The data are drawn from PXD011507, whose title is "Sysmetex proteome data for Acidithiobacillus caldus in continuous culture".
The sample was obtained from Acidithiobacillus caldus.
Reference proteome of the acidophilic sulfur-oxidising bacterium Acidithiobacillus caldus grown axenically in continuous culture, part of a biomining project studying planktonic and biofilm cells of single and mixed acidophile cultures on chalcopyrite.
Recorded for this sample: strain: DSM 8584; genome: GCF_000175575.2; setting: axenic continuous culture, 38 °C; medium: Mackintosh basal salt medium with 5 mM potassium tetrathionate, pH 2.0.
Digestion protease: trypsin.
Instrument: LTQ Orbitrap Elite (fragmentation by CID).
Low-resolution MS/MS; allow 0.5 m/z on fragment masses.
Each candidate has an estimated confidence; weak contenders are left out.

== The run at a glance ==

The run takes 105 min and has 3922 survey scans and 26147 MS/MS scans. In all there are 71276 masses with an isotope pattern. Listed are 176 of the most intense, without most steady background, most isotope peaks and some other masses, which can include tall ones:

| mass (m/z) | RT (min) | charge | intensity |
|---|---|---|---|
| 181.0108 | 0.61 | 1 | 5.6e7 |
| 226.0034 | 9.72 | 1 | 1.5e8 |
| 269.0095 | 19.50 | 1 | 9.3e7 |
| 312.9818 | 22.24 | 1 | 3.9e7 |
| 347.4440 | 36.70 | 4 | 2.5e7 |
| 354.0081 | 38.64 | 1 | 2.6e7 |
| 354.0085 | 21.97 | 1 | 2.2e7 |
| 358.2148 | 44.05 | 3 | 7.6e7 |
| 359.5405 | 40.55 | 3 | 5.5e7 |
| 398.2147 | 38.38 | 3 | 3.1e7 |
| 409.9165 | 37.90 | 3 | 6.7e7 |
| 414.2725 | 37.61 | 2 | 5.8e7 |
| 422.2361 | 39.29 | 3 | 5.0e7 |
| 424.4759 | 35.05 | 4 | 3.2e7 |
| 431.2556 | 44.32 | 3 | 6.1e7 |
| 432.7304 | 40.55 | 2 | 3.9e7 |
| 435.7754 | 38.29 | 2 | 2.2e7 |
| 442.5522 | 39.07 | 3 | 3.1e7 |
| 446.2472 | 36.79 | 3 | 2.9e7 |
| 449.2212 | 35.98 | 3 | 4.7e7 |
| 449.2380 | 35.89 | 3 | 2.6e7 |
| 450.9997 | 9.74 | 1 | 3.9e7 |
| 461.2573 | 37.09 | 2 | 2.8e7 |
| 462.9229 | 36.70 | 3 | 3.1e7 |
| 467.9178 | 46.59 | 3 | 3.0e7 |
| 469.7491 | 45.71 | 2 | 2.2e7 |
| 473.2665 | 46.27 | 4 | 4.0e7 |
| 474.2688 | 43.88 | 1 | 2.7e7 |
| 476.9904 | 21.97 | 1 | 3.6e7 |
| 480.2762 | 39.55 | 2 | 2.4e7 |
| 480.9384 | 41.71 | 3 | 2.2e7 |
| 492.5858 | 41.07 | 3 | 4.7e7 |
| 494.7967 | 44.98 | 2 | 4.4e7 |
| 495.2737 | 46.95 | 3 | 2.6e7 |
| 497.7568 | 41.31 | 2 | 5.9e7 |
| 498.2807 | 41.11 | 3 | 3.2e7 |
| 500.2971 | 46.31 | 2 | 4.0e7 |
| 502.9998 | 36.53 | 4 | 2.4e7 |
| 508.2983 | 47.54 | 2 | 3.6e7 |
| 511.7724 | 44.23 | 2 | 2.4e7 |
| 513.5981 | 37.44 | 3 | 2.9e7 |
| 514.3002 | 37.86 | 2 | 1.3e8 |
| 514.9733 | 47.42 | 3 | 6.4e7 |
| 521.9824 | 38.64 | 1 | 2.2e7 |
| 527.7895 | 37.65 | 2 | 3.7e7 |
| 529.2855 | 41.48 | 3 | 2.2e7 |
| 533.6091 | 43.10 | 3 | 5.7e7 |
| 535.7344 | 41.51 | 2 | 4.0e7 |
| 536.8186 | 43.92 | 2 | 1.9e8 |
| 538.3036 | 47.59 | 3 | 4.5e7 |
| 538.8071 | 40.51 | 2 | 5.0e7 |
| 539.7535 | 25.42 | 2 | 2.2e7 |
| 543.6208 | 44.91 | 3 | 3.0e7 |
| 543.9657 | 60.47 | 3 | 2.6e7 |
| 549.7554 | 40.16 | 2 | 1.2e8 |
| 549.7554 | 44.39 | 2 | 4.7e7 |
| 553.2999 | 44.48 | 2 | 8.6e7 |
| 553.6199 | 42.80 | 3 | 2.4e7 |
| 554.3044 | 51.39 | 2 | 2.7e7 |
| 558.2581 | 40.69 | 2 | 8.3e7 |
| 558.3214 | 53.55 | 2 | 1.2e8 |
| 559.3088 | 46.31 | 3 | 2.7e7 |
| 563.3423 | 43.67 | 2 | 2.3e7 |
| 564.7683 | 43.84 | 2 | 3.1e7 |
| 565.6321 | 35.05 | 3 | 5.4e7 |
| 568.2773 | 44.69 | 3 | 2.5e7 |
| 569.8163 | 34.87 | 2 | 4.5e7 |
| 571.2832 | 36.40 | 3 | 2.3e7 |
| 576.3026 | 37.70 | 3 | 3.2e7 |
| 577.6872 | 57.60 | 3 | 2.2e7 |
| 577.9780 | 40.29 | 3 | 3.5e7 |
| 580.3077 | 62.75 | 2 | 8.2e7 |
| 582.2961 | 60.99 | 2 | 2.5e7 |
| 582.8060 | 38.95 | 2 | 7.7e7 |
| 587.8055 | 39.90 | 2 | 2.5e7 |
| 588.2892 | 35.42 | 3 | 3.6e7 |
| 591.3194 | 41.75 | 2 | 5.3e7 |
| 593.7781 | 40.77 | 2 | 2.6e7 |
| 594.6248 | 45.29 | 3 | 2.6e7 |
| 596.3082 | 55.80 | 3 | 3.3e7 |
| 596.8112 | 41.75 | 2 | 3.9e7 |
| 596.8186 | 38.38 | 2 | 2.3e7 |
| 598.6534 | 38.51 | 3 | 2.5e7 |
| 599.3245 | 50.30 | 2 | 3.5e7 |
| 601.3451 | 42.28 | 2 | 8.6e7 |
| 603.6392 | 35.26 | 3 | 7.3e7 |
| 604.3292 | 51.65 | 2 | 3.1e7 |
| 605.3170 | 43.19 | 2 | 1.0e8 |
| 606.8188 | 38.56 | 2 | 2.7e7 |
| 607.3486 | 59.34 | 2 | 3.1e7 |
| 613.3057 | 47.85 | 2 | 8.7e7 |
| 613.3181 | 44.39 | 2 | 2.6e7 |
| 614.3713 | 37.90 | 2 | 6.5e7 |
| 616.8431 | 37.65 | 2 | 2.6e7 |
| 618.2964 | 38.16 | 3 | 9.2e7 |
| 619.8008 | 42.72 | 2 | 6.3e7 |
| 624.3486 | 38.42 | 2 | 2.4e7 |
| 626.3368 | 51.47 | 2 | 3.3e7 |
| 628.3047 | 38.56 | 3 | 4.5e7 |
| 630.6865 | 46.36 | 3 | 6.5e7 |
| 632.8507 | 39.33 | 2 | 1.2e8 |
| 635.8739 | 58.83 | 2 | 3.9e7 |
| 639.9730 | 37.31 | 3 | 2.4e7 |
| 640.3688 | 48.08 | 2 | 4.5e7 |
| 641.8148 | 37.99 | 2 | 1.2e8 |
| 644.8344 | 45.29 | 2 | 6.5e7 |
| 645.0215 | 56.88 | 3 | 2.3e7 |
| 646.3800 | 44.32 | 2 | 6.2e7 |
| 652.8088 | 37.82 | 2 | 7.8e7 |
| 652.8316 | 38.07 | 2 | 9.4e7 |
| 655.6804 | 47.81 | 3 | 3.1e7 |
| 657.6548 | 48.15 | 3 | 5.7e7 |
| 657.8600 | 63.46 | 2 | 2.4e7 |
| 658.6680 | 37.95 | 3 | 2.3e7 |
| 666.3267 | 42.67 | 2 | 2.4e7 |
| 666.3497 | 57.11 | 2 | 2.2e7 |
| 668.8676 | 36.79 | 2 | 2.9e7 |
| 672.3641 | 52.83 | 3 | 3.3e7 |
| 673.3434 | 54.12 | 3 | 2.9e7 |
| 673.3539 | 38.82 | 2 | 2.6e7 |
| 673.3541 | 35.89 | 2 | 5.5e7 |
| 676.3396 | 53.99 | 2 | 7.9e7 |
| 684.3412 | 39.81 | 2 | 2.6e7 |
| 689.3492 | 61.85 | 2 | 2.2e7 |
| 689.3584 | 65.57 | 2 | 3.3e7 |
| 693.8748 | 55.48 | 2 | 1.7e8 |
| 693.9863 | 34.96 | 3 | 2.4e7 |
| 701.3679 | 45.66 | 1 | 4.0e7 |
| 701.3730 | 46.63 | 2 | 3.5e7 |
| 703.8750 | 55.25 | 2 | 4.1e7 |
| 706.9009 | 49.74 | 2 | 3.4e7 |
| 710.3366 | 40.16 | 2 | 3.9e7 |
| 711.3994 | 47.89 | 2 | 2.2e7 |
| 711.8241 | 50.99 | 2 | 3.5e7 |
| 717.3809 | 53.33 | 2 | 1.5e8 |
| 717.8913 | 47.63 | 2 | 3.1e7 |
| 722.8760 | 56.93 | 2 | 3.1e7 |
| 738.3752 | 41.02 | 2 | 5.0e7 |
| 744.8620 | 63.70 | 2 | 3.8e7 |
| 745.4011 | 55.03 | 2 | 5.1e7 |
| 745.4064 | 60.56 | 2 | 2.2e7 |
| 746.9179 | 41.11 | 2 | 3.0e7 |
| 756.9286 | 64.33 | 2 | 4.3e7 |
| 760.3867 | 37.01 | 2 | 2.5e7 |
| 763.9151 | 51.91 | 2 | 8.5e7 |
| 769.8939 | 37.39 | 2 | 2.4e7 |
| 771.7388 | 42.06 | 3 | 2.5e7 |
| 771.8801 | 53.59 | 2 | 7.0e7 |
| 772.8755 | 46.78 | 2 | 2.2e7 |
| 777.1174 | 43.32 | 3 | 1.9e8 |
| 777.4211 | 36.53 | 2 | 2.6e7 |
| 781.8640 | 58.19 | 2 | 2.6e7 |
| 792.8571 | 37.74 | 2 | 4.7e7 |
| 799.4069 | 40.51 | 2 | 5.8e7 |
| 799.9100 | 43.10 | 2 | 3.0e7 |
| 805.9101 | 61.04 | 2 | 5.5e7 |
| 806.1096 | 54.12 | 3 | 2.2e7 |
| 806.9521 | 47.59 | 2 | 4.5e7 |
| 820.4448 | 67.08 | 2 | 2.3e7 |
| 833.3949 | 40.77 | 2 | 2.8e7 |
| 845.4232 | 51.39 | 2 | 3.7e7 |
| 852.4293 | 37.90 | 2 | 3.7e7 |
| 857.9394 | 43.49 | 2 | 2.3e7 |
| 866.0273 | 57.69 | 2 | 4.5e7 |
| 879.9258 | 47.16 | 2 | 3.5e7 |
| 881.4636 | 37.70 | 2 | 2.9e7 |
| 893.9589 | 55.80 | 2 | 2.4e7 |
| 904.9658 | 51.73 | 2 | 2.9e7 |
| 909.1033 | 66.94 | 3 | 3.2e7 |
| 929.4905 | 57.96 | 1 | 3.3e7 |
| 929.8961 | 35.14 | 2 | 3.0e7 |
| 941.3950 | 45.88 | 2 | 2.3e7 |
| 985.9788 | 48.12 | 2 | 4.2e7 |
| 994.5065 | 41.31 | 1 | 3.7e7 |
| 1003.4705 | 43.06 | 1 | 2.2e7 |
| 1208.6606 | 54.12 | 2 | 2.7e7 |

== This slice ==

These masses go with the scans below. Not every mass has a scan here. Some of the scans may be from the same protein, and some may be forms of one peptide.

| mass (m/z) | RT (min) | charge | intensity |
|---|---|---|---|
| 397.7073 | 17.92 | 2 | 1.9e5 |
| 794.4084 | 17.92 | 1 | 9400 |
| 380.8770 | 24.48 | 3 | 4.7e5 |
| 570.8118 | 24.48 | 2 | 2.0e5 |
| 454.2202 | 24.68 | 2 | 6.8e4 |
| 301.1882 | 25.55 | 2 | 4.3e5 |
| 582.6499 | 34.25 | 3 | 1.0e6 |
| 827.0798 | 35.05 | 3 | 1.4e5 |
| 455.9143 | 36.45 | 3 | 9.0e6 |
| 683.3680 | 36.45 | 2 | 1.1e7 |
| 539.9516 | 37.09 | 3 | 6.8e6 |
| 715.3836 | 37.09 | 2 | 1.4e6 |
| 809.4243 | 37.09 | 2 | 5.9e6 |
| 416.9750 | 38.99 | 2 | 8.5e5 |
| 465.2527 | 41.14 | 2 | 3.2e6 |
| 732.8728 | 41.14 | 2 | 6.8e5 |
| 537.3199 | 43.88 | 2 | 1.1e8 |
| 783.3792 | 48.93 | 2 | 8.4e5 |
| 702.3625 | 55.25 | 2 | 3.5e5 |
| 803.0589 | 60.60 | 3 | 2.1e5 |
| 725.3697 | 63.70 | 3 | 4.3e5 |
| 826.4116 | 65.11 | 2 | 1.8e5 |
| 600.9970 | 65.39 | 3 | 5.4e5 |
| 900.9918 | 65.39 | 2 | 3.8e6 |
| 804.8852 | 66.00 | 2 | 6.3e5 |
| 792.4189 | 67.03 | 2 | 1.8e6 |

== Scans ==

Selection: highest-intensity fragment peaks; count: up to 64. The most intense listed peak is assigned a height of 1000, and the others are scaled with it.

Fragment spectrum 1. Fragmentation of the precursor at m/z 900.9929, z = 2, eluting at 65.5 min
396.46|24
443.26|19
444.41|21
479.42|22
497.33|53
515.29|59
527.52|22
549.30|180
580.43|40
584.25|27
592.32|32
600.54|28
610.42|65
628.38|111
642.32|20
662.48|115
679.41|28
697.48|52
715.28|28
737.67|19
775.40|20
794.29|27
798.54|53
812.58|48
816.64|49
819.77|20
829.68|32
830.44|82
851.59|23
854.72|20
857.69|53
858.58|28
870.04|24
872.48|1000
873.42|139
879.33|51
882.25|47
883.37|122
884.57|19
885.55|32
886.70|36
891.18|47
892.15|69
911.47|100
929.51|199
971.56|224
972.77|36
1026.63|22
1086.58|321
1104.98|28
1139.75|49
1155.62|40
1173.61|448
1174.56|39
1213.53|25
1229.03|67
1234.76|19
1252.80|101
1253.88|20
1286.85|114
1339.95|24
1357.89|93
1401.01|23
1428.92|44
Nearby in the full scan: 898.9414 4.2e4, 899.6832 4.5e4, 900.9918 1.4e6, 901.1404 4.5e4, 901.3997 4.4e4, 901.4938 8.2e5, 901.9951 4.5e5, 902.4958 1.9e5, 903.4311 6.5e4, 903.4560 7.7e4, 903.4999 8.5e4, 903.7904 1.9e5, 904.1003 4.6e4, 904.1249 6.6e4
Fragment matches:
549.30 → y5
662.48 → y6 +I
775.40 → y7 +I
872.48 → y8 +P
971.56 → y9 +V
1086.58 → y10 +D
1173.61 → y11 +S
1286.85 → y12 +L
1357.89 → y13 +A
679.41 → y13²⁺
1428.92 → y14 +A
515.29 → b6
628.38 → b7 +L
830.44 → b9 +SD
929.51 → b10 +V
1026.63 → b11 +P
1139.75 → b12 +I
1252.80 → b13 +I
1155.62 → y11-H2O
497.33 → b6-H2O
610.42 → b7-H2O
697.48 → b8-H2O
812.58 → b9-H2O
911.47 → b10-H2O
1234.76 → b13-H2O
892.15 → p-H2O²⁺
873.42 → y8 13C
1174.56 → y11 13C
1253.88 → b13 13C
Best candidate: TSAIAALSDVPIISTDAR
Posterior probability: 99%

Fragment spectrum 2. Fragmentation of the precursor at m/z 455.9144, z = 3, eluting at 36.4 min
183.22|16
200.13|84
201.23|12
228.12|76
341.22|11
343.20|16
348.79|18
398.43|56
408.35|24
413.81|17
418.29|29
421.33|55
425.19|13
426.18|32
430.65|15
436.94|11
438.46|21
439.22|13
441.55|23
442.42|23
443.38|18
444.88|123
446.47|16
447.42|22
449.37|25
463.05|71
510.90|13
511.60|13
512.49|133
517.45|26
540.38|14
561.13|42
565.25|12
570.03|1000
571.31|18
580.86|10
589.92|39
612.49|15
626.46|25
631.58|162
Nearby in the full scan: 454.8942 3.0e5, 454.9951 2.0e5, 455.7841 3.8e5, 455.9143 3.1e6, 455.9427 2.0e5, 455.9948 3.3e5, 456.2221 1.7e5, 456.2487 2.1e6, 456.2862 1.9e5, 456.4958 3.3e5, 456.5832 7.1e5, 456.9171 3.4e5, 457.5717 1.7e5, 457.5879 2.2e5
Fragment matches:
398.43 → y8²⁺
463.05 → y9²⁺ +E
512.49 → y10²⁺ +V
570.03 → y11²⁺ +D
626.46 → y12²⁺ +L
228.12 → b2 +NL
200.13 → a2
Best candidate: NLDVEVRGPGPGR
Posterior probability: 99%

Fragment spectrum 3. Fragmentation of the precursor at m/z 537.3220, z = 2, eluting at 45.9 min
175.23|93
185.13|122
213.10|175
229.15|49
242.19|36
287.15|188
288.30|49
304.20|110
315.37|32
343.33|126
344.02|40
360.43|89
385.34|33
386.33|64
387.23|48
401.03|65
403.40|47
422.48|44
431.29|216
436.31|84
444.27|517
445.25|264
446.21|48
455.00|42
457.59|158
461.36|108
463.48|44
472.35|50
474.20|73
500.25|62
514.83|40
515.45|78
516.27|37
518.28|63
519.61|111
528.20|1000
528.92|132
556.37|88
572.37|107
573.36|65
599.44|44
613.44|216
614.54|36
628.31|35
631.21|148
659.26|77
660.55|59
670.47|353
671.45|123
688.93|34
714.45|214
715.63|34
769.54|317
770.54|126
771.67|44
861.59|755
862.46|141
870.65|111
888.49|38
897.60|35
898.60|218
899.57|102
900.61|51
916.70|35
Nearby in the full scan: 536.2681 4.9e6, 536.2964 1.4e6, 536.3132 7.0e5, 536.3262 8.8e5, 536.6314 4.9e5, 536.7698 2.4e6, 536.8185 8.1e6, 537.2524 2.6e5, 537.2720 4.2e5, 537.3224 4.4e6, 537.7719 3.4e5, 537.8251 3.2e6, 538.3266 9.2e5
Fragment matches:
556.37 → y6
613.44 → y7 +G
861.59 → y9 +FT
431.29 → y9²⁺
213.10 → b2 +IV
461.36 → b4 +FT
518.28 → b5 +G
870.65 → b9
185.13 → a2
343.33 → y4-NH3 or b3-NH3
360.43 → y4 or b3
714.45 → y8 or b7
528.20 → p-H2O²⁺
614.54 → y7 13C
862.46 → y9 13C
Best candidate: IVFTGPVGVGK
Posterior probability: 99%

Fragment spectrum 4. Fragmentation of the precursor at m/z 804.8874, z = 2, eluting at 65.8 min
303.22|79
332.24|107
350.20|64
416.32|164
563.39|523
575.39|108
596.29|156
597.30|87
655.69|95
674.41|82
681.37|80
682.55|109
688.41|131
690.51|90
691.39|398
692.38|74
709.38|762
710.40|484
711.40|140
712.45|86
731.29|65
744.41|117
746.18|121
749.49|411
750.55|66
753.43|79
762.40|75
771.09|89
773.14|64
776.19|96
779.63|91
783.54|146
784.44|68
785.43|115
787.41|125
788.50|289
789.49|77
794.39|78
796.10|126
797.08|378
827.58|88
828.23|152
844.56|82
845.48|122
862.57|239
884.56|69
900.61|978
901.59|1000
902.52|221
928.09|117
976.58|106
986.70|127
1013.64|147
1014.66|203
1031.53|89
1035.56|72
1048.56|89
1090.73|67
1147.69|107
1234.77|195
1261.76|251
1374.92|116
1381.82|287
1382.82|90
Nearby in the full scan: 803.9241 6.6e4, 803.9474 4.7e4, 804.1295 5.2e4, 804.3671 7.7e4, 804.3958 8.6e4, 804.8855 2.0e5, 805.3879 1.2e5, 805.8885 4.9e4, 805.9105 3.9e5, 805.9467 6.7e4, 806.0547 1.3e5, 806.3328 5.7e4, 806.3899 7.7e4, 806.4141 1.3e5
Fragment matches:
575.39 → y5
674.41 → y6 +V
900.61 → y8 +PE
1013.64 → y9 +L
350.20 → b3 +DYA
596.29 → b5 +DM
709.38 → b6 +L
785.43 → y7-H2O
332.24 → b3-H2O
691.39 → b6-H2O
788.50 → b7-H2O
681.37 → a6
796.10 → p-H2O²⁺
692.38 → b6-H2O 13C
789.49 → b7-H2O 13C
Best candidate: DYADMLPEVTADLR
Posterior probability: 75%

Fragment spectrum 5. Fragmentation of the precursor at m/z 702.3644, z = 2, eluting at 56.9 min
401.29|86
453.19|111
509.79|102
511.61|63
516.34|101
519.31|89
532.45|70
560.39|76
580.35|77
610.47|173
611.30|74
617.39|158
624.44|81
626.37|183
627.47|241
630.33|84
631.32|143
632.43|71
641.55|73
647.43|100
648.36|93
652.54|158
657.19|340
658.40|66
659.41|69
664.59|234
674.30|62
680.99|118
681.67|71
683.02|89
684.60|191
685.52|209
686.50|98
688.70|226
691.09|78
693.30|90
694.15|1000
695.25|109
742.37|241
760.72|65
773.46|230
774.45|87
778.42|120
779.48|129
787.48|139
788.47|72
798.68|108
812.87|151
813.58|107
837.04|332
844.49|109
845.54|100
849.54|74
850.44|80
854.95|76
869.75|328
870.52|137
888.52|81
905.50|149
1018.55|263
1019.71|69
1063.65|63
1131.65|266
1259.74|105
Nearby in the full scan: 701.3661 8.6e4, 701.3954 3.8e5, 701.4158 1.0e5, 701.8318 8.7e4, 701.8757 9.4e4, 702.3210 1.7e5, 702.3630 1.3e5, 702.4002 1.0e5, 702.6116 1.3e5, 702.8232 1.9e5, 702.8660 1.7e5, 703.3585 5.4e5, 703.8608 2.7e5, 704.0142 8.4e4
Fragment matches:
401.29 → y3 +PER
516.34 → y4 +D
617.39 → y5 +T
773.46 → y7 +GV
844.49 → y8 +A
560.39 → b5
631.32 → b6 +A
787.48 → b8 +GV
888.52 → b9 +T
532.45 → a5
693.30 → p-H2O²⁺
632.43 → b6 13C
774.45 → y7 13C
788.47 → b8 13C
Best candidate: FLDALAGVTDPER
Posterior probability: 99%

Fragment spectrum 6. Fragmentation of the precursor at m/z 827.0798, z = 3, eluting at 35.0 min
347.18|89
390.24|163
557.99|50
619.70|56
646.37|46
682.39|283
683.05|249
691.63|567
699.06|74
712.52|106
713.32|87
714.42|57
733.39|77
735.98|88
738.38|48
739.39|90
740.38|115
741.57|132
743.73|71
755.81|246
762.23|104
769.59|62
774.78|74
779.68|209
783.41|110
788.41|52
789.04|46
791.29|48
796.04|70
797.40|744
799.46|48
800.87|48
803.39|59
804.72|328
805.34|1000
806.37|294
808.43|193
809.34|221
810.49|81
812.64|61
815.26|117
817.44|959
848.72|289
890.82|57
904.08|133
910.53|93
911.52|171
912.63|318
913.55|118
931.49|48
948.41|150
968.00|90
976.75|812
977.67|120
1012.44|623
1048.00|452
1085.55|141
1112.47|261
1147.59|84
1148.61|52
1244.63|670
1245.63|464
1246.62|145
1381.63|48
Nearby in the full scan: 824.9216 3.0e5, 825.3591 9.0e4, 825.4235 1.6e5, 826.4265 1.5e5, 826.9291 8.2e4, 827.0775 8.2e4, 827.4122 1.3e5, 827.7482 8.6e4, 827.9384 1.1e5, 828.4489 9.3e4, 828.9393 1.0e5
Fragment matches:
743.73 → y13²⁺
848.72 → y15²⁺ +PI
912.63 → y16²⁺ +Q(+0.98)
948.41 → y17²⁺ +A
976.75 → y18²⁺ +G
1012.44 → y19²⁺ +A
1048.00 → y20²⁺ +A
699.06 → y20³⁺
1112.47 → y21²⁺ +E
1085.55 → b21²⁺
1381.63 → y12-NH3
904.08 → y16-H2O²⁺
Best candidate: AALEAAGAQ(+0.98)PISARETHEEVHHGP
Posterior probability: 50%
Not ruled out: AALEAAGAQPISARETHEEVHHGP picked at isotope +1, probability 40%
The extra dalton could be deamidation or an isotope peak.

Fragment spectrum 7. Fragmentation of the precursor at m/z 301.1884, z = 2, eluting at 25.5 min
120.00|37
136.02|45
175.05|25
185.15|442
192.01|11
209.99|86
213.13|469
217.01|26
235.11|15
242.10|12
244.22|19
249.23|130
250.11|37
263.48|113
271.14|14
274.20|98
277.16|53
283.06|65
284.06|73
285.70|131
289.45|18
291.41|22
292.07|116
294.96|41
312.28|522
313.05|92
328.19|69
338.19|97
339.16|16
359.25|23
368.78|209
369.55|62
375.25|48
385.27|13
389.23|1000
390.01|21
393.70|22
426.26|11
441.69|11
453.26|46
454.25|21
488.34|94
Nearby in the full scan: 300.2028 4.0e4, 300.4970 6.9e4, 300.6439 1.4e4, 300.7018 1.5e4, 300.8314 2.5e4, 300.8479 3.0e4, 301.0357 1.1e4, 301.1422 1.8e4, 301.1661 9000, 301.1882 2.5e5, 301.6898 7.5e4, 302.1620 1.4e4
Fragment matches: nothing assigned
Best candidate: no confident match

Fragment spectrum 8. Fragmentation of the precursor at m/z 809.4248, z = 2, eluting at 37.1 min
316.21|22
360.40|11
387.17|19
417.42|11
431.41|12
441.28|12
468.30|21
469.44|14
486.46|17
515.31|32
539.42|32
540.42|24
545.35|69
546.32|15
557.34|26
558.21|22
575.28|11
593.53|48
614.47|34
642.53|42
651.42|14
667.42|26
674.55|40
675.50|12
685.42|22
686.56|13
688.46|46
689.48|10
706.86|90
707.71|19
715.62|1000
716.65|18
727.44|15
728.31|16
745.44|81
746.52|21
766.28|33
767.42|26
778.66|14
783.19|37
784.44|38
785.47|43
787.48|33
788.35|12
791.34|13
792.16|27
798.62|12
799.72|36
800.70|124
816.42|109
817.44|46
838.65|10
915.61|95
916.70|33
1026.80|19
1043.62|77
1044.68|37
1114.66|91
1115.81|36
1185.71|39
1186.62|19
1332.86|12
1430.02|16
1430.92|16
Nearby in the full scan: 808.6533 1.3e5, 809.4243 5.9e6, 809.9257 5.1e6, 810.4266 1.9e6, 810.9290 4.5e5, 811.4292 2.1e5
Fragment matches:
545.35 → y5
674.55 → y6 +E
745.44 → y7 +A
816.42 → y8 +A
915.61 → y9 +V
1043.62 → y10 +Q
1114.66 → y11 +A
1185.71 → y12 +A
593.53 → y12²⁺
715.62 → y14²⁺ +PF
557.34 → b6-H2O
685.42 → b7-H2O
784.44 → b8-H2O
785.47 → b8-NH3
706.86 → y14-H2O²⁺ or y14-NH3²⁺
800.70 → p-H2O²⁺
546.32 → y5 13C
686.56 → b7-H2O 13C
746.52 → y7 13C
817.44 → y8 13C
916.70 → y9 13C
1044.68 → y10 13C
1115.81 → y11 13C
1186.62 → y12 13C
Best candidate: STPFAAQVAAENAGRK
Posterior probability: 99%

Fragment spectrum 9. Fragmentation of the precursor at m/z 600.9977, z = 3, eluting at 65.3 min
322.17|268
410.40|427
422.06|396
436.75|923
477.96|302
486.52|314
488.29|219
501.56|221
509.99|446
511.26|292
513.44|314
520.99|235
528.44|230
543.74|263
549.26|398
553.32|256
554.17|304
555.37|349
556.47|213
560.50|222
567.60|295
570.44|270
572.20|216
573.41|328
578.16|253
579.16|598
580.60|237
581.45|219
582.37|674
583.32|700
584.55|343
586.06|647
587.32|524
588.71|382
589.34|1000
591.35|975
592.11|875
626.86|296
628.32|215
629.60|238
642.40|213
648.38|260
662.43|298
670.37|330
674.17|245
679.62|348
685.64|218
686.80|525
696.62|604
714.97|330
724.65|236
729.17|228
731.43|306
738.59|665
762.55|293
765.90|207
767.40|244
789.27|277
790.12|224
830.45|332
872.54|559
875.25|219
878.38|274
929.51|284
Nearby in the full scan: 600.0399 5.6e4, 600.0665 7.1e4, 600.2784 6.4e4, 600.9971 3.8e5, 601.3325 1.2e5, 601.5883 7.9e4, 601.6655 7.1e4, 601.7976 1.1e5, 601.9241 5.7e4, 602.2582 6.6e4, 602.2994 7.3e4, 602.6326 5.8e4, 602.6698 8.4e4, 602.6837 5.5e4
The same neutral mass as scan 1, in a different charge state and at about the same time. Shared peaks include scan 1's b7, b9, b10, y5, y6, y8 and y13²⁺.
Fragment matches:
549.26 → y5
662.43 → y6 +I
872.54 → y8 +PI
486.52 → y9²⁺ +V
543.74 → y10²⁺ +D
587.32 → y11²⁺ +S
679.62 → y13²⁺ +AL
714.97 → y14²⁺ +A
628.32 → b7
830.45 → b9 +SD
929.51 → b10 +V
570.44 → b12²⁺ +PI
626.86 → b13²⁺ +I
670.37 → b14²⁺ +S
Best candidate: TSAIAALSDVPIISTDAR
Posterior probability: 90%

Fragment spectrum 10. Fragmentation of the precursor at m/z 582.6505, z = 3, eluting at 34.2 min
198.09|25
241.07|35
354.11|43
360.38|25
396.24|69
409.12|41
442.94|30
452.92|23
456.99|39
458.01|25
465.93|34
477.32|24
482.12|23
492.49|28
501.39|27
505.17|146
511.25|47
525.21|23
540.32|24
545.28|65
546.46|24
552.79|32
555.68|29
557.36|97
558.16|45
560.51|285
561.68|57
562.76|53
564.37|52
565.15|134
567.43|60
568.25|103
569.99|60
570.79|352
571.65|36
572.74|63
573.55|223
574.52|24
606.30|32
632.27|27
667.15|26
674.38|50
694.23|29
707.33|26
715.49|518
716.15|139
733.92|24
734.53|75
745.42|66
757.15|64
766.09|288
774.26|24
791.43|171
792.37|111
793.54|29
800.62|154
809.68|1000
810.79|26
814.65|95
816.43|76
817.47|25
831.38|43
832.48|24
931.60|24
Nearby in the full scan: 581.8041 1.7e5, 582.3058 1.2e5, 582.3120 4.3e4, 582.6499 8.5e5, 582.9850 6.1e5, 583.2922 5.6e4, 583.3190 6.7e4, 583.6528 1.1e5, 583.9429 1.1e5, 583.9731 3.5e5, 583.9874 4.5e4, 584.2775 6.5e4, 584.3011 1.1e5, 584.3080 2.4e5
Compared with scan 8, the neutral mass is about 128.09 Da heavier. Shared peaks include that scan's y5, y6, y7, y8 and y14²⁺.
Fragment matches:
360.38 → y3 +GRK
545.28 → y5 +NA
674.38 → y6 +E
745.42 → y7 +A
816.43 → y8 +A
715.49 → y14²⁺
766.09 → y15²⁺ +T
809.68 → y16²⁺ +S
632.27 → b6
831.38 → b8 +AQ
505.17 → y15-H2O³⁺
198.09 → b2-H2O
791.43 → b16-H2O²⁺
800.62 → b16²⁺ or y16-H2O²⁺
546.46 → y5 13C
817.47 → y8 13C
832.48 → b8 13C
Best candidate: KSTPFAAQVAAENAGRK
Posterior probability: 99%

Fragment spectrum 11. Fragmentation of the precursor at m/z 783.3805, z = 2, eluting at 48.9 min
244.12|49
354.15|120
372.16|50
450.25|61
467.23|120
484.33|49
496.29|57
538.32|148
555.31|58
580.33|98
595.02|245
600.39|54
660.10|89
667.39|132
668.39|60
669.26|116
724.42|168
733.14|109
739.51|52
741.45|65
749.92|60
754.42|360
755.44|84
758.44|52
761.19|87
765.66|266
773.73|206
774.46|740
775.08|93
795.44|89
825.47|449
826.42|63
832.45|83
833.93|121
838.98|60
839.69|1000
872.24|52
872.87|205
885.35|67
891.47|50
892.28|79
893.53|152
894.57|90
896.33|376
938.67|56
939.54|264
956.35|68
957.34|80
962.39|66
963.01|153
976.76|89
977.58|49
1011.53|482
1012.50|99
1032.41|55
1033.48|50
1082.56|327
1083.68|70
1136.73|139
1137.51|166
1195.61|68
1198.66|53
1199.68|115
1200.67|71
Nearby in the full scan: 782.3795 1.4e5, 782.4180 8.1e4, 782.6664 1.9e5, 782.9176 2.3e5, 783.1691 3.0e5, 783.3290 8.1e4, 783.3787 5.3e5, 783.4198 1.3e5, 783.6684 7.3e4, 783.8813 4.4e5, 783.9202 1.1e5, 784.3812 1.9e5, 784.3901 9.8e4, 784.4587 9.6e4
Fragment matches:
580.33 → y6
667.39 → y7 +S
754.42 → y8 +S
825.47 → y9 +A
1011.53 → y10 +W
1082.56 → y11 +A
1195.61 → y12 +L
484.33 → b5
555.31 → b6 +A
741.45 → b7 +W
354.15 → b4-NH3
467.23 → b5-NH3
538.32 → b6-NH3
724.42 → b7-NH3
795.44 → b8-NH3
774.46 → p-H2O²⁺
668.39 → y7 13C
755.44 → y8 13C
826.42 → y9 13C
1012.50 → y10 13C
Best candidate: QGNALAWASSGGSGFR
Posterior probability: 90%

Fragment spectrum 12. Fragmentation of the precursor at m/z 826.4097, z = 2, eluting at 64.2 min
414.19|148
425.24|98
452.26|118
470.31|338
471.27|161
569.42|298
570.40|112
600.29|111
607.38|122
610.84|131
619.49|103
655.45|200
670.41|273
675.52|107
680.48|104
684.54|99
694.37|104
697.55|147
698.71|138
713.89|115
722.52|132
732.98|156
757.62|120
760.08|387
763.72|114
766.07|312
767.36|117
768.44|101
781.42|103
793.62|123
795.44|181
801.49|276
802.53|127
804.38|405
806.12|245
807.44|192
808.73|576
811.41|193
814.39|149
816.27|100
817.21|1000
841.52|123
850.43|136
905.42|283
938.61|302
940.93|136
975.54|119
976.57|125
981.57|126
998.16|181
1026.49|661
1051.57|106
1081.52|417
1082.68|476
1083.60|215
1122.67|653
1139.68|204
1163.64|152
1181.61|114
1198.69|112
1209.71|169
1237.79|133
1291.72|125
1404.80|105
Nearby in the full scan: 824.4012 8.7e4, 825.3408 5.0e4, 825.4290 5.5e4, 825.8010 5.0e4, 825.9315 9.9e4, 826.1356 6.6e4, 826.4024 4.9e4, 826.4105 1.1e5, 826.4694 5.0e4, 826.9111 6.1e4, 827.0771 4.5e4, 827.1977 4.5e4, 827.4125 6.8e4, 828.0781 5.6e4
Fragment matches:
607.38 → y5
694.37 → y6 +S
841.52 → y7 +F
1122.67 → y10 +PAL
1209.71 → y11 +S
811.41 → b9
425.24 → b5-H2O
680.48 → b8-H2O
1198.69 → b13-NH3
817.21 → p-H2O²⁺
Best candidate: EGANASPALFSAVFDR
Posterior probability: 99%

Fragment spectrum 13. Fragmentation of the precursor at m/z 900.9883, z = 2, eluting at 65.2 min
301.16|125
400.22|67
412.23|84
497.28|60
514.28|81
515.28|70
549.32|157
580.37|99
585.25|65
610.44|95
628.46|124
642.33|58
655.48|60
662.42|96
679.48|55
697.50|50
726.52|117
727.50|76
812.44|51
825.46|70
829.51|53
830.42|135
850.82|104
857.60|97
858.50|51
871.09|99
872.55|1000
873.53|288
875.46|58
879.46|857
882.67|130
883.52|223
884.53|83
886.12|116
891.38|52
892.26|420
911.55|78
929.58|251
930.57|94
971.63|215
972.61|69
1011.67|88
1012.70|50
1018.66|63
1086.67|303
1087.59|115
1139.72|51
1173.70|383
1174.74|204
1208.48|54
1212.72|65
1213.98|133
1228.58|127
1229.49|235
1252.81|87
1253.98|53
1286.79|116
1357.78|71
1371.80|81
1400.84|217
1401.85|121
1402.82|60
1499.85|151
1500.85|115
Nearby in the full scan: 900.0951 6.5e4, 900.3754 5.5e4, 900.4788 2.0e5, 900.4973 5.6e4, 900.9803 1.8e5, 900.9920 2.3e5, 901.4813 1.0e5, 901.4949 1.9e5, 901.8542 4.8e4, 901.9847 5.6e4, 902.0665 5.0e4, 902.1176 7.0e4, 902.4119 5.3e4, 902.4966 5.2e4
The same precursor as scan 1 and at about the same time. Shared peaks include scan 1's y6, y8, y9, y10, y11, y12, y13 and y13²⁺.
Fragment matches:
549.32 → y5
662.42 → y6 +I
872.55 → y8 +PI
971.63 → y9 +V
1086.67 → y10 +D
1173.70 → y11 +S
1286.79 → y12 +L
1357.78 → y13 +A
679.48 → y13²⁺
850.82 → y17²⁺
628.46 → b7
830.42 → b9 +SD
929.58 → b10 +V
1139.72 → b12 +PI
1252.81 → b13 +I
497.28 → b6-H2O
610.44 → b7-H2O
697.50 → b8-H2O
812.44 → b9-H2O
911.55 → b10-H2O
892.26 → p-H2O²⁺
873.53 → y8 13C
930.57 → b10 13C
972.61 → y9 13C
1087.59 → y10 13C
1174.74 → y11 13C
1253.98 → b13 13C
Best candidate: TSAIAALSDVPIISTDAR
Posterior probability: 99%

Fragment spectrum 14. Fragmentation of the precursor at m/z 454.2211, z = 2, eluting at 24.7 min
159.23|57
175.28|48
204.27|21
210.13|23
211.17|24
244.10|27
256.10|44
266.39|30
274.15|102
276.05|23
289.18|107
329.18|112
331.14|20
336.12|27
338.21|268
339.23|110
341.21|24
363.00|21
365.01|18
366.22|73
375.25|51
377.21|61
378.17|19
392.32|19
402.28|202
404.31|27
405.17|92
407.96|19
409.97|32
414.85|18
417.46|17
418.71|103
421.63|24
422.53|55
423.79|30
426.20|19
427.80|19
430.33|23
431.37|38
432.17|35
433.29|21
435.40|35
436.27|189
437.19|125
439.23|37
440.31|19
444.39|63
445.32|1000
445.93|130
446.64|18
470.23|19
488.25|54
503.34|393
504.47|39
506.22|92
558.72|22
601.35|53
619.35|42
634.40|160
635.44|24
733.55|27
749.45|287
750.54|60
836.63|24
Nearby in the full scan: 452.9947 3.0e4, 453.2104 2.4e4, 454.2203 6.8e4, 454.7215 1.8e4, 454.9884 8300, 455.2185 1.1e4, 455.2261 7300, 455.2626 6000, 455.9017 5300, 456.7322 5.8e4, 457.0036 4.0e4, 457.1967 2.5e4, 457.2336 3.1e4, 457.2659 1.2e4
Fragment matches:
175.28 → y1 +R
289.18 → y2 +N
402.28 → y3 +I
503.34 → y4 +T
634.40 → y5 +M
749.45 → y6 +D
375.25 → y6²⁺
418.71 → y7²⁺ +S
159.23 → b2 +AS
274.15 → b3 +D
405.17 → b4 +M
506.22 → b5 +T
619.35 → b6 +I
256.10 → b3-H2O
488.25 → b5-H2O
601.35 → b6-H2O
377.21 → a4
445.32 → p-H2O²⁺
504.47 → y4 13C
635.44 → y5 13C
750.54 → y6 13C
Best candidate: ASDMTINR
Posterior probability: 99%

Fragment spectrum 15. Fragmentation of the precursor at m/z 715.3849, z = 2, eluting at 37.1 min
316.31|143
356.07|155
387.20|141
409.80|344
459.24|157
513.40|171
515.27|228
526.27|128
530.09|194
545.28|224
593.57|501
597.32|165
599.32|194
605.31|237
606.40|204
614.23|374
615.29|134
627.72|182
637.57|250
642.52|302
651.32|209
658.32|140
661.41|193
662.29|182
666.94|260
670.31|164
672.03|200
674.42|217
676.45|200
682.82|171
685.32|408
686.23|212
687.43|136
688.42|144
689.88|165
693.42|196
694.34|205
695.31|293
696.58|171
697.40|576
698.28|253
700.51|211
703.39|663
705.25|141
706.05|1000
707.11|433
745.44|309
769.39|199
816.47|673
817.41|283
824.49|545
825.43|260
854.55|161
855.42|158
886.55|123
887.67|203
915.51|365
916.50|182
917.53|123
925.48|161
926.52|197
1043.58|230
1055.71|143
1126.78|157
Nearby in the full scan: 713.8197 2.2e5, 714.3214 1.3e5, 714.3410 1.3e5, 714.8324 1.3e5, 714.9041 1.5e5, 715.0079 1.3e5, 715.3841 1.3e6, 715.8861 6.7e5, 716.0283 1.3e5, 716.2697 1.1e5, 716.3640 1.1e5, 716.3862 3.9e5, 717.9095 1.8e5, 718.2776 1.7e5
Against scan 8, this peptide measures about 188.08 Da lighter. The two peak together, so the shorter may have broken off the longer in the ion source. Recurring here: that scan's y5, y6, y7, y8, y9, y10 and y12²⁺.
Fragment matches:
545.28 → y5
674.42 → y6 +E
745.44 → y7 +A
816.47 → y8 +A
915.51 → y9 +V
1043.58 → y10 +Q
593.57 → y12²⁺ +AA
666.94 → y13²⁺ +F
316.31 → b3 +PFA
387.20 → b4 +A
515.27 → b5 +Q
614.23 → b6 +V
685.32 → b7 +A
642.52 → b13²⁺
597.32 → b6-NH3
706.05 → p-H2O²⁺
615.29 → b6 13C
686.23 → b7 13C
817.41 → y8 13C
916.50 → y9 13C
Best candidate: PFAAQVAAENAGRK
Posterior probability: 99%

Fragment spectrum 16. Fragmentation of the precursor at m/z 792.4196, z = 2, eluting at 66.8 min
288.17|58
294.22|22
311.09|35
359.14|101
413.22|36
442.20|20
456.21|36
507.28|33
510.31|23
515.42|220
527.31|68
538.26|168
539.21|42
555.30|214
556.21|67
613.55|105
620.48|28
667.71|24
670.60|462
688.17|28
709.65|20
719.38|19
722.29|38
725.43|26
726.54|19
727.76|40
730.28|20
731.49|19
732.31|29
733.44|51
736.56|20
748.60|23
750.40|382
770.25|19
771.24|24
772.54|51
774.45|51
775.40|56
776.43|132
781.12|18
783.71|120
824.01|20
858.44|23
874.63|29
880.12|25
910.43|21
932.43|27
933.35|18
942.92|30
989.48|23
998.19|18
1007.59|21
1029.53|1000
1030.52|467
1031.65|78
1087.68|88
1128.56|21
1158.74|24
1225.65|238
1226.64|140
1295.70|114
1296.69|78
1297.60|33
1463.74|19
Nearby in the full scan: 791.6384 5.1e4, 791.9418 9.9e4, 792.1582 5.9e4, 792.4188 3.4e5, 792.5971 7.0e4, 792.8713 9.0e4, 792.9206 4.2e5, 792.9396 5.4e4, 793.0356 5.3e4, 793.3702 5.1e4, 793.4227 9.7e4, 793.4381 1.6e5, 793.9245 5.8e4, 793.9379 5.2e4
Fragment matches:
722.29 → y6
932.43 → y8 +PI
1029.53 → y9 +P
515.42 → y9²⁺
1128.56 → y10 +V
1225.65 → y11 +P
613.55 → y11²⁺
670.60 → y12²⁺ +N
359.14 → b3 +MLN
456.21 → b4 +P
555.30 → b5 +V
538.26 → b5-NH3
732.31 → b7-NH3
527.31 → a5
783.71 → p-H2O²⁺
539.21 → b5-NH3 13C
556.21 → b5 13C
933.35 → y8 13C
1030.52 → y9 13C
1226.64 → y11 13C
Best candidate: MLNPVPPIFEVDGR
Posterior probability: 99%

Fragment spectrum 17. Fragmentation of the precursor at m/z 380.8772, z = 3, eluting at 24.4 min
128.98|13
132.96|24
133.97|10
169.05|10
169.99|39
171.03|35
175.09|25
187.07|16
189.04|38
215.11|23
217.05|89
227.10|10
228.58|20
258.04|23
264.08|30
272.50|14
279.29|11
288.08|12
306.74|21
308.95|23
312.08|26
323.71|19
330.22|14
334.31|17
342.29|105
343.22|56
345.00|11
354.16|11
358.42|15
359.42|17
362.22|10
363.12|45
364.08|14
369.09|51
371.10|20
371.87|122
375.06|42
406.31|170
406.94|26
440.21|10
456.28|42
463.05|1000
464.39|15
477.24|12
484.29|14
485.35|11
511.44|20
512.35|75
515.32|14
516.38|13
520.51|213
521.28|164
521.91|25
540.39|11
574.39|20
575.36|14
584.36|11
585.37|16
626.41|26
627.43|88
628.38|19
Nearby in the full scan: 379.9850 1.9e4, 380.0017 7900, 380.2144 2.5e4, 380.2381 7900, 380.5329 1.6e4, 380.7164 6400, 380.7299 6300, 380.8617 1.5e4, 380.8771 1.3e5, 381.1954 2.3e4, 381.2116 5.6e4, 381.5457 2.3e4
Fragment matches:
175.09 → y1 +R
456.28 → y4 +PSP
306.74 → y5²⁺ +R
342.29 → y6²⁺ +A
406.31 → y7²⁺ +Q
463.05 → y8²⁺ +L
520.51 → y9²⁺ +D
217.05 → b2 +TD
312.08 → b3-H2O
189.04 → a2
Best candidate: TDLQARPSPR
Posterior probability: 99%

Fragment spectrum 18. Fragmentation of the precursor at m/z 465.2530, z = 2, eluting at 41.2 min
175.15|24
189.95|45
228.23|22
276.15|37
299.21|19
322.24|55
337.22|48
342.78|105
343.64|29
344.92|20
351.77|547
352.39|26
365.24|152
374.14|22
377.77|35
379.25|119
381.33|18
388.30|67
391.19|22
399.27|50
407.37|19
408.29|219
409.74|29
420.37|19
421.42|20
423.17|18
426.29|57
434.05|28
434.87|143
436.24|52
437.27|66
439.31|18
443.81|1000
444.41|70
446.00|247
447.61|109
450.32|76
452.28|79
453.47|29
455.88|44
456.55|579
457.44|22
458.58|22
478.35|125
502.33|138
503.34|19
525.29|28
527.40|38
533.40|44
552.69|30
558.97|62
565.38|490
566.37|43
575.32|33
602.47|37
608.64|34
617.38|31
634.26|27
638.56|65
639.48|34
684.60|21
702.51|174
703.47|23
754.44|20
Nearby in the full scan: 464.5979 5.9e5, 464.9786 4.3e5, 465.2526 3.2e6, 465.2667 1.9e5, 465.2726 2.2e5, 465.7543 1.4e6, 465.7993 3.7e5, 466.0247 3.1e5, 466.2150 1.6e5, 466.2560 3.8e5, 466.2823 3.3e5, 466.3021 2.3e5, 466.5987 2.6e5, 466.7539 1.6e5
Fragment matches:
175.15 → y1 +R
322.24 → y2 +F
379.25 → y3 +G
478.35 → y4 +V
565.38 → y5 +S
702.51 → y6 +H
351.77 → y6²⁺
408.29 → y7²⁺ +L
228.23 → b2 +(+43.01)-AL
365.24 → b3 +H
452.28 → b4 +S
342.78 → y6-H2O²⁺
533.40 → b5-H2O
337.22 → a3
456.55 → p-H2O²⁺
453.47 → b4 13C
566.37 → y5 13C
703.47 → y6 13C
Best candidate: (+43.01)-ALHSVGFR
Posterior probability: 85%

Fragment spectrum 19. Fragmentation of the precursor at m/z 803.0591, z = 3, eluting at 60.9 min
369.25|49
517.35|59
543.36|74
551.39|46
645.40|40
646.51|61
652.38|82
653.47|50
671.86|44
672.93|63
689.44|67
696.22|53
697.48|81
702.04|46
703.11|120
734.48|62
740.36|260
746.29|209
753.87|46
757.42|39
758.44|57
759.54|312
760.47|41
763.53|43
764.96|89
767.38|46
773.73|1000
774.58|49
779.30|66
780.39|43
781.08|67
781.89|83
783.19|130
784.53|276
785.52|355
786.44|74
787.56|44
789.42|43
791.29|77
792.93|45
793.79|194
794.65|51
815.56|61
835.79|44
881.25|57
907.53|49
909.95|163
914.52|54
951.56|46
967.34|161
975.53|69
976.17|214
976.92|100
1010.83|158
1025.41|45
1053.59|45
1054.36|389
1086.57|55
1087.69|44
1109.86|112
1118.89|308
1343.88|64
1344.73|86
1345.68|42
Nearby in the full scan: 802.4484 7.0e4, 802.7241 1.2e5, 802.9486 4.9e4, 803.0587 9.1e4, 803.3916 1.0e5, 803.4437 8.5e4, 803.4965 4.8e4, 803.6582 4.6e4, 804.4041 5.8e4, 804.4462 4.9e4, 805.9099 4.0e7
Fragment matches:
671.86 → y11²⁺
764.96 → y13²⁺ +AD
815.56 → y14²⁺ +T
881.25 → y15²⁺ +M
909.95 → y16²⁺ +G
967.34 → y17²⁺ +D
1010.83 → y18²⁺ +S
1054.36 → y19²⁺ +S
703.11 → y19³⁺
1118.89 → y20²⁺ +E
746.29 → y20³⁺
369.25 → b4-H2O
652.38 → b13-H2O²⁺
740.36 → y20-H2O³⁺ or y20-NH3³⁺
1109.86 → y20-H2O²⁺ or y20-NH3²⁺
Best candidate: AVESSDGMTADWAHLPHELLAR picked at isotope +1
Posterior probability: 99%

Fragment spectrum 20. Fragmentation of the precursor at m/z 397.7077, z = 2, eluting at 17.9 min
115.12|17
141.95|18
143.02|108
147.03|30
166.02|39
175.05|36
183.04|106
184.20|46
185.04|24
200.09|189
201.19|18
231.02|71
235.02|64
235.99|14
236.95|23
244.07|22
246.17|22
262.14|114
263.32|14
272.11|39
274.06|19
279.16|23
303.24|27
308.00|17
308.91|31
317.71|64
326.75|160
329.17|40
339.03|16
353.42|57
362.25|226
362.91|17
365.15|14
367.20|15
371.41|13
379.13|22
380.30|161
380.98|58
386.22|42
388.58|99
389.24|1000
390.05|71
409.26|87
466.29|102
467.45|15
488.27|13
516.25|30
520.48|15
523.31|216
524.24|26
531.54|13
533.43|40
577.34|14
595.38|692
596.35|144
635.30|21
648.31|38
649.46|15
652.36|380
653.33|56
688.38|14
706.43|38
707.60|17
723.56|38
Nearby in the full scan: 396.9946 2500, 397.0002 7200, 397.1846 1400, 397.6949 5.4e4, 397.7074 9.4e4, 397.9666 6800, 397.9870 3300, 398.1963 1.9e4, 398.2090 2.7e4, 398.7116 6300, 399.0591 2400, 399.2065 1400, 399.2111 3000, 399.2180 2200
Fragment matches:
147.03 → y1 +K
246.17 → y2 +V
303.24 → y3 +G
466.29 → y4 +Y
595.38 → y5 +E
362.25 → y6²⁺ +Q
200.09 → b2 +AQ
329.17 → b3 +E
648.31 → b6 +YGV
706.43 → y6-NH3
183.04 → b2-NH3
388.58 → p-H2O²⁺
467.45 → y4 13C
596.35 → y5 13C
649.46 → b6 13C
707.60 → y6-NH3 13C
Best candidate: AQEYGVK
Posterior probability: 95%

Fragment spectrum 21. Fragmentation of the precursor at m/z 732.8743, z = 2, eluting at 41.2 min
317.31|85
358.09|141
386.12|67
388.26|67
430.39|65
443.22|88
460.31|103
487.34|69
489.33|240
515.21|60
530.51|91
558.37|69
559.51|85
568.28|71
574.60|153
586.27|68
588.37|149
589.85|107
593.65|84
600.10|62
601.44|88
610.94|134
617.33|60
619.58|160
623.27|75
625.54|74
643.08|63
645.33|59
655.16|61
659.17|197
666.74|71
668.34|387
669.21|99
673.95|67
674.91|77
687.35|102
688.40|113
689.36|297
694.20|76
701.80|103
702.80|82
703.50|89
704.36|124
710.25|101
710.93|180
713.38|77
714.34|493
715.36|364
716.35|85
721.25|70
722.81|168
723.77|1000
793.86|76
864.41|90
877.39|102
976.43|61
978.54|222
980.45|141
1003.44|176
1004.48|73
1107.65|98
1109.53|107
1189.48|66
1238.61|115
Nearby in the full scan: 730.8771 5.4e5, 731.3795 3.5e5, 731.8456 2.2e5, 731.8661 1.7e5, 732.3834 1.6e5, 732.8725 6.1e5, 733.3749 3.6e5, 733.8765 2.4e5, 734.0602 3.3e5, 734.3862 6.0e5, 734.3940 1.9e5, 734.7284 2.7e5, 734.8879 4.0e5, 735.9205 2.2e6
Fragment matches:
317.31 → y3 +AAR
430.39 → y4 +L
721.25 → y6 +QY
980.45 → y9 +GDS
1109.53 → y10 +E
1238.61 → y11 +E
704.36 → y6-NH3
723.77 → p-H2O²⁺
Best candidate: LLEEGDSQYLAAR
Posterior probability: 99%

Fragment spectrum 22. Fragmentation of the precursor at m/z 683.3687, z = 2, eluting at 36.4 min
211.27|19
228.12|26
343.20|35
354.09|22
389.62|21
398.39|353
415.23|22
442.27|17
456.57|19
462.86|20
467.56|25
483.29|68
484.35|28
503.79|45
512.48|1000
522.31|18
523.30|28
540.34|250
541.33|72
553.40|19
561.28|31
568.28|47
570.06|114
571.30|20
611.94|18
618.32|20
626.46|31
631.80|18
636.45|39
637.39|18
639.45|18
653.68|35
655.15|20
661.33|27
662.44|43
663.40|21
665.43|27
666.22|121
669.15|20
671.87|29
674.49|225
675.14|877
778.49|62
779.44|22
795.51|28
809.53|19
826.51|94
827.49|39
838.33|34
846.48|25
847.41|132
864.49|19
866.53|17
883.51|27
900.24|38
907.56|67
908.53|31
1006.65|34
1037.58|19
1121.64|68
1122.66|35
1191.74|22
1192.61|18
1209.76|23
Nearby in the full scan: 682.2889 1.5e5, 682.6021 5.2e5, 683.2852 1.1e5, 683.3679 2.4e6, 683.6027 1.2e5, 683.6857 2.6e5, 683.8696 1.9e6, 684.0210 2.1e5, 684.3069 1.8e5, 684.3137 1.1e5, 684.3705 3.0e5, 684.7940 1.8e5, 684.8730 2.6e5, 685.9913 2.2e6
Same neutral mass as scan 2, at another charge and at about the same time. Recurring here: that scan's b2, y8²⁺, y10²⁺, y11²⁺ and y12²⁺.
Fragment matches:
483.29 → y5
540.34 → y6 +G
795.51 → y8 +VR
398.39 → y8²⁺
512.48 → y10²⁺ +VE
570.06 → y11²⁺ +D
626.46 → y12²⁺ +L
228.12 → b2 +NL
343.20 → b3 +D
826.51 → b7
883.51 → b8 +G
1037.58 → b10 +PG
1191.74 → b12 +PG
523.30 → y6-NH3
778.49 → y8-NH3
907.56 → y9-NH3
1006.65 → y10-NH3
1121.64 → y11-NH3
674.49 → p-H2O²⁺
484.35 → y5 13C
541.33 → y6 13C
779.44 → y8-NH3 13C
827.49 → b7 13C
908.53 → y9-NH3 13C
1122.66 → y11-NH3 13C
1192.61 → b12 13C
Best candidate: NLDVEVRGPGPGR
Posterior probability: 99%

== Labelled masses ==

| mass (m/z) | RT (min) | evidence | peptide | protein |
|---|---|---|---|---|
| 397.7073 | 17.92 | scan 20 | AQEYGVK | rpsK |
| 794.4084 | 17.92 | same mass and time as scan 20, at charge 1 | AQEYGVK | rpsK |
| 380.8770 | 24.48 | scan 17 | TDLQARPSPR | GTP-binding protein (A0A1E7YKI9) |
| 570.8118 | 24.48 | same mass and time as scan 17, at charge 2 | TDLQARPSPR | GTP-binding protein (A0A1E7YKI9) |
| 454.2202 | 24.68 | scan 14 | ASDMTINR | GTP-binding protein (A0A1E7YKI9) |
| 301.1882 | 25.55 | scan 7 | unlabelled | - |
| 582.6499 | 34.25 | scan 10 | KSTPFAAQVAAENAGRK | rpsK |
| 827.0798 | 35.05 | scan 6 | AALEAAGAQ(+0.98)PISARETHEEVHHGP (uncertain) | Cytochrome C biogenesis protein (A0A1E7YWX4) |
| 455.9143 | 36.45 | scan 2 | NLDVEVRGPGPGR | rpsK |
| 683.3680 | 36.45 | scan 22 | NLDVEVRGPGPGR | rpsK |
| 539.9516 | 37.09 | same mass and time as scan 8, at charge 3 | STPFAAQVAAENAGRK | rpsK |
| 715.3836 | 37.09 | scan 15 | PFAAQVAAENAGRK | rpsK |
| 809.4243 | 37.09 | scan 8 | STPFAAQVAAENAGRK | rpsK |
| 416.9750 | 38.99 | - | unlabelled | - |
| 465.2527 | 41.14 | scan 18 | (+43.01)-ALHSVGFR | rpsK |
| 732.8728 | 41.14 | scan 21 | LLEEGDSQYLAAR | Cytochrome C biogenesis protein (A0A1E7YWX4) |
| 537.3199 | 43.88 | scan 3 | IVFTGPVGVGK | GTP-binding protein (A0A1E7YKI9) |
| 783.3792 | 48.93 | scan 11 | QGNALAWASSGGSGFR | rpsK |
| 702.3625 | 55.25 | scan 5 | FLDALAGVTDPER | guaA |
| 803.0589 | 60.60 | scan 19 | AVESSDGMTADWAHLPHELLAR picked at isotope +1 | guaA |
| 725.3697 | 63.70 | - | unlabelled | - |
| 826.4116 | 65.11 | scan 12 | EGANASPALFSAVFDR | Cytochrome C biogenesis protein (A0A1E7YWX4) |
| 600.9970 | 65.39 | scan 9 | TSAIAALSDVPIISTDAR | GTP-binding protein (A0A1E7YKI9) |
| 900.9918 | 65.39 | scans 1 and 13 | TSAIAALSDVPIISTDAR | GTP-binding protein (A0A1E7YKI9) |
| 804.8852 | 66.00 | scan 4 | DYADMLPEVTADLR (uncertain) | GTP-binding protein (A0A1E7YKI9), if the peptide is right |
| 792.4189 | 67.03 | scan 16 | MLNPVPPIFEVDGR | GTP-binding protein (A0A1E7YKI9) |

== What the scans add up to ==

- Scans 1, 3, 9, 13, 14, 16 and 17: 5 peptides of GTP-binding protein (BAE27_11955, A0A1E7YKI9). These scans cover residues 7-43, 127-136 and 151-164 of its 188 residues. Scan 4 may belong here too.
- Scans 2, 8, 10, 11, 15, 18, 20 and 22: 7 peptides of Small ribosomal subunit protein uS11 (rpsK, A0A1E7YR44). These scans cover residues 41-56, 60-96 and 102-109 of its 132 residues.
- Scans 5 and 19: 2 peptides of GMP synthase [glutamine-hydrolyzing] (guaA, A0A1E7YS28). These scans cover residues 283-295 and 462-483 of its 513 residues.
- Scans 6, 12 and 21: 3 peptides of Cytochrome C biogenesis protein (BAE30_06215, A0A1E7YWX4). These scans cover residues 153-165, 462-477 and 596-619 of its 619 residues.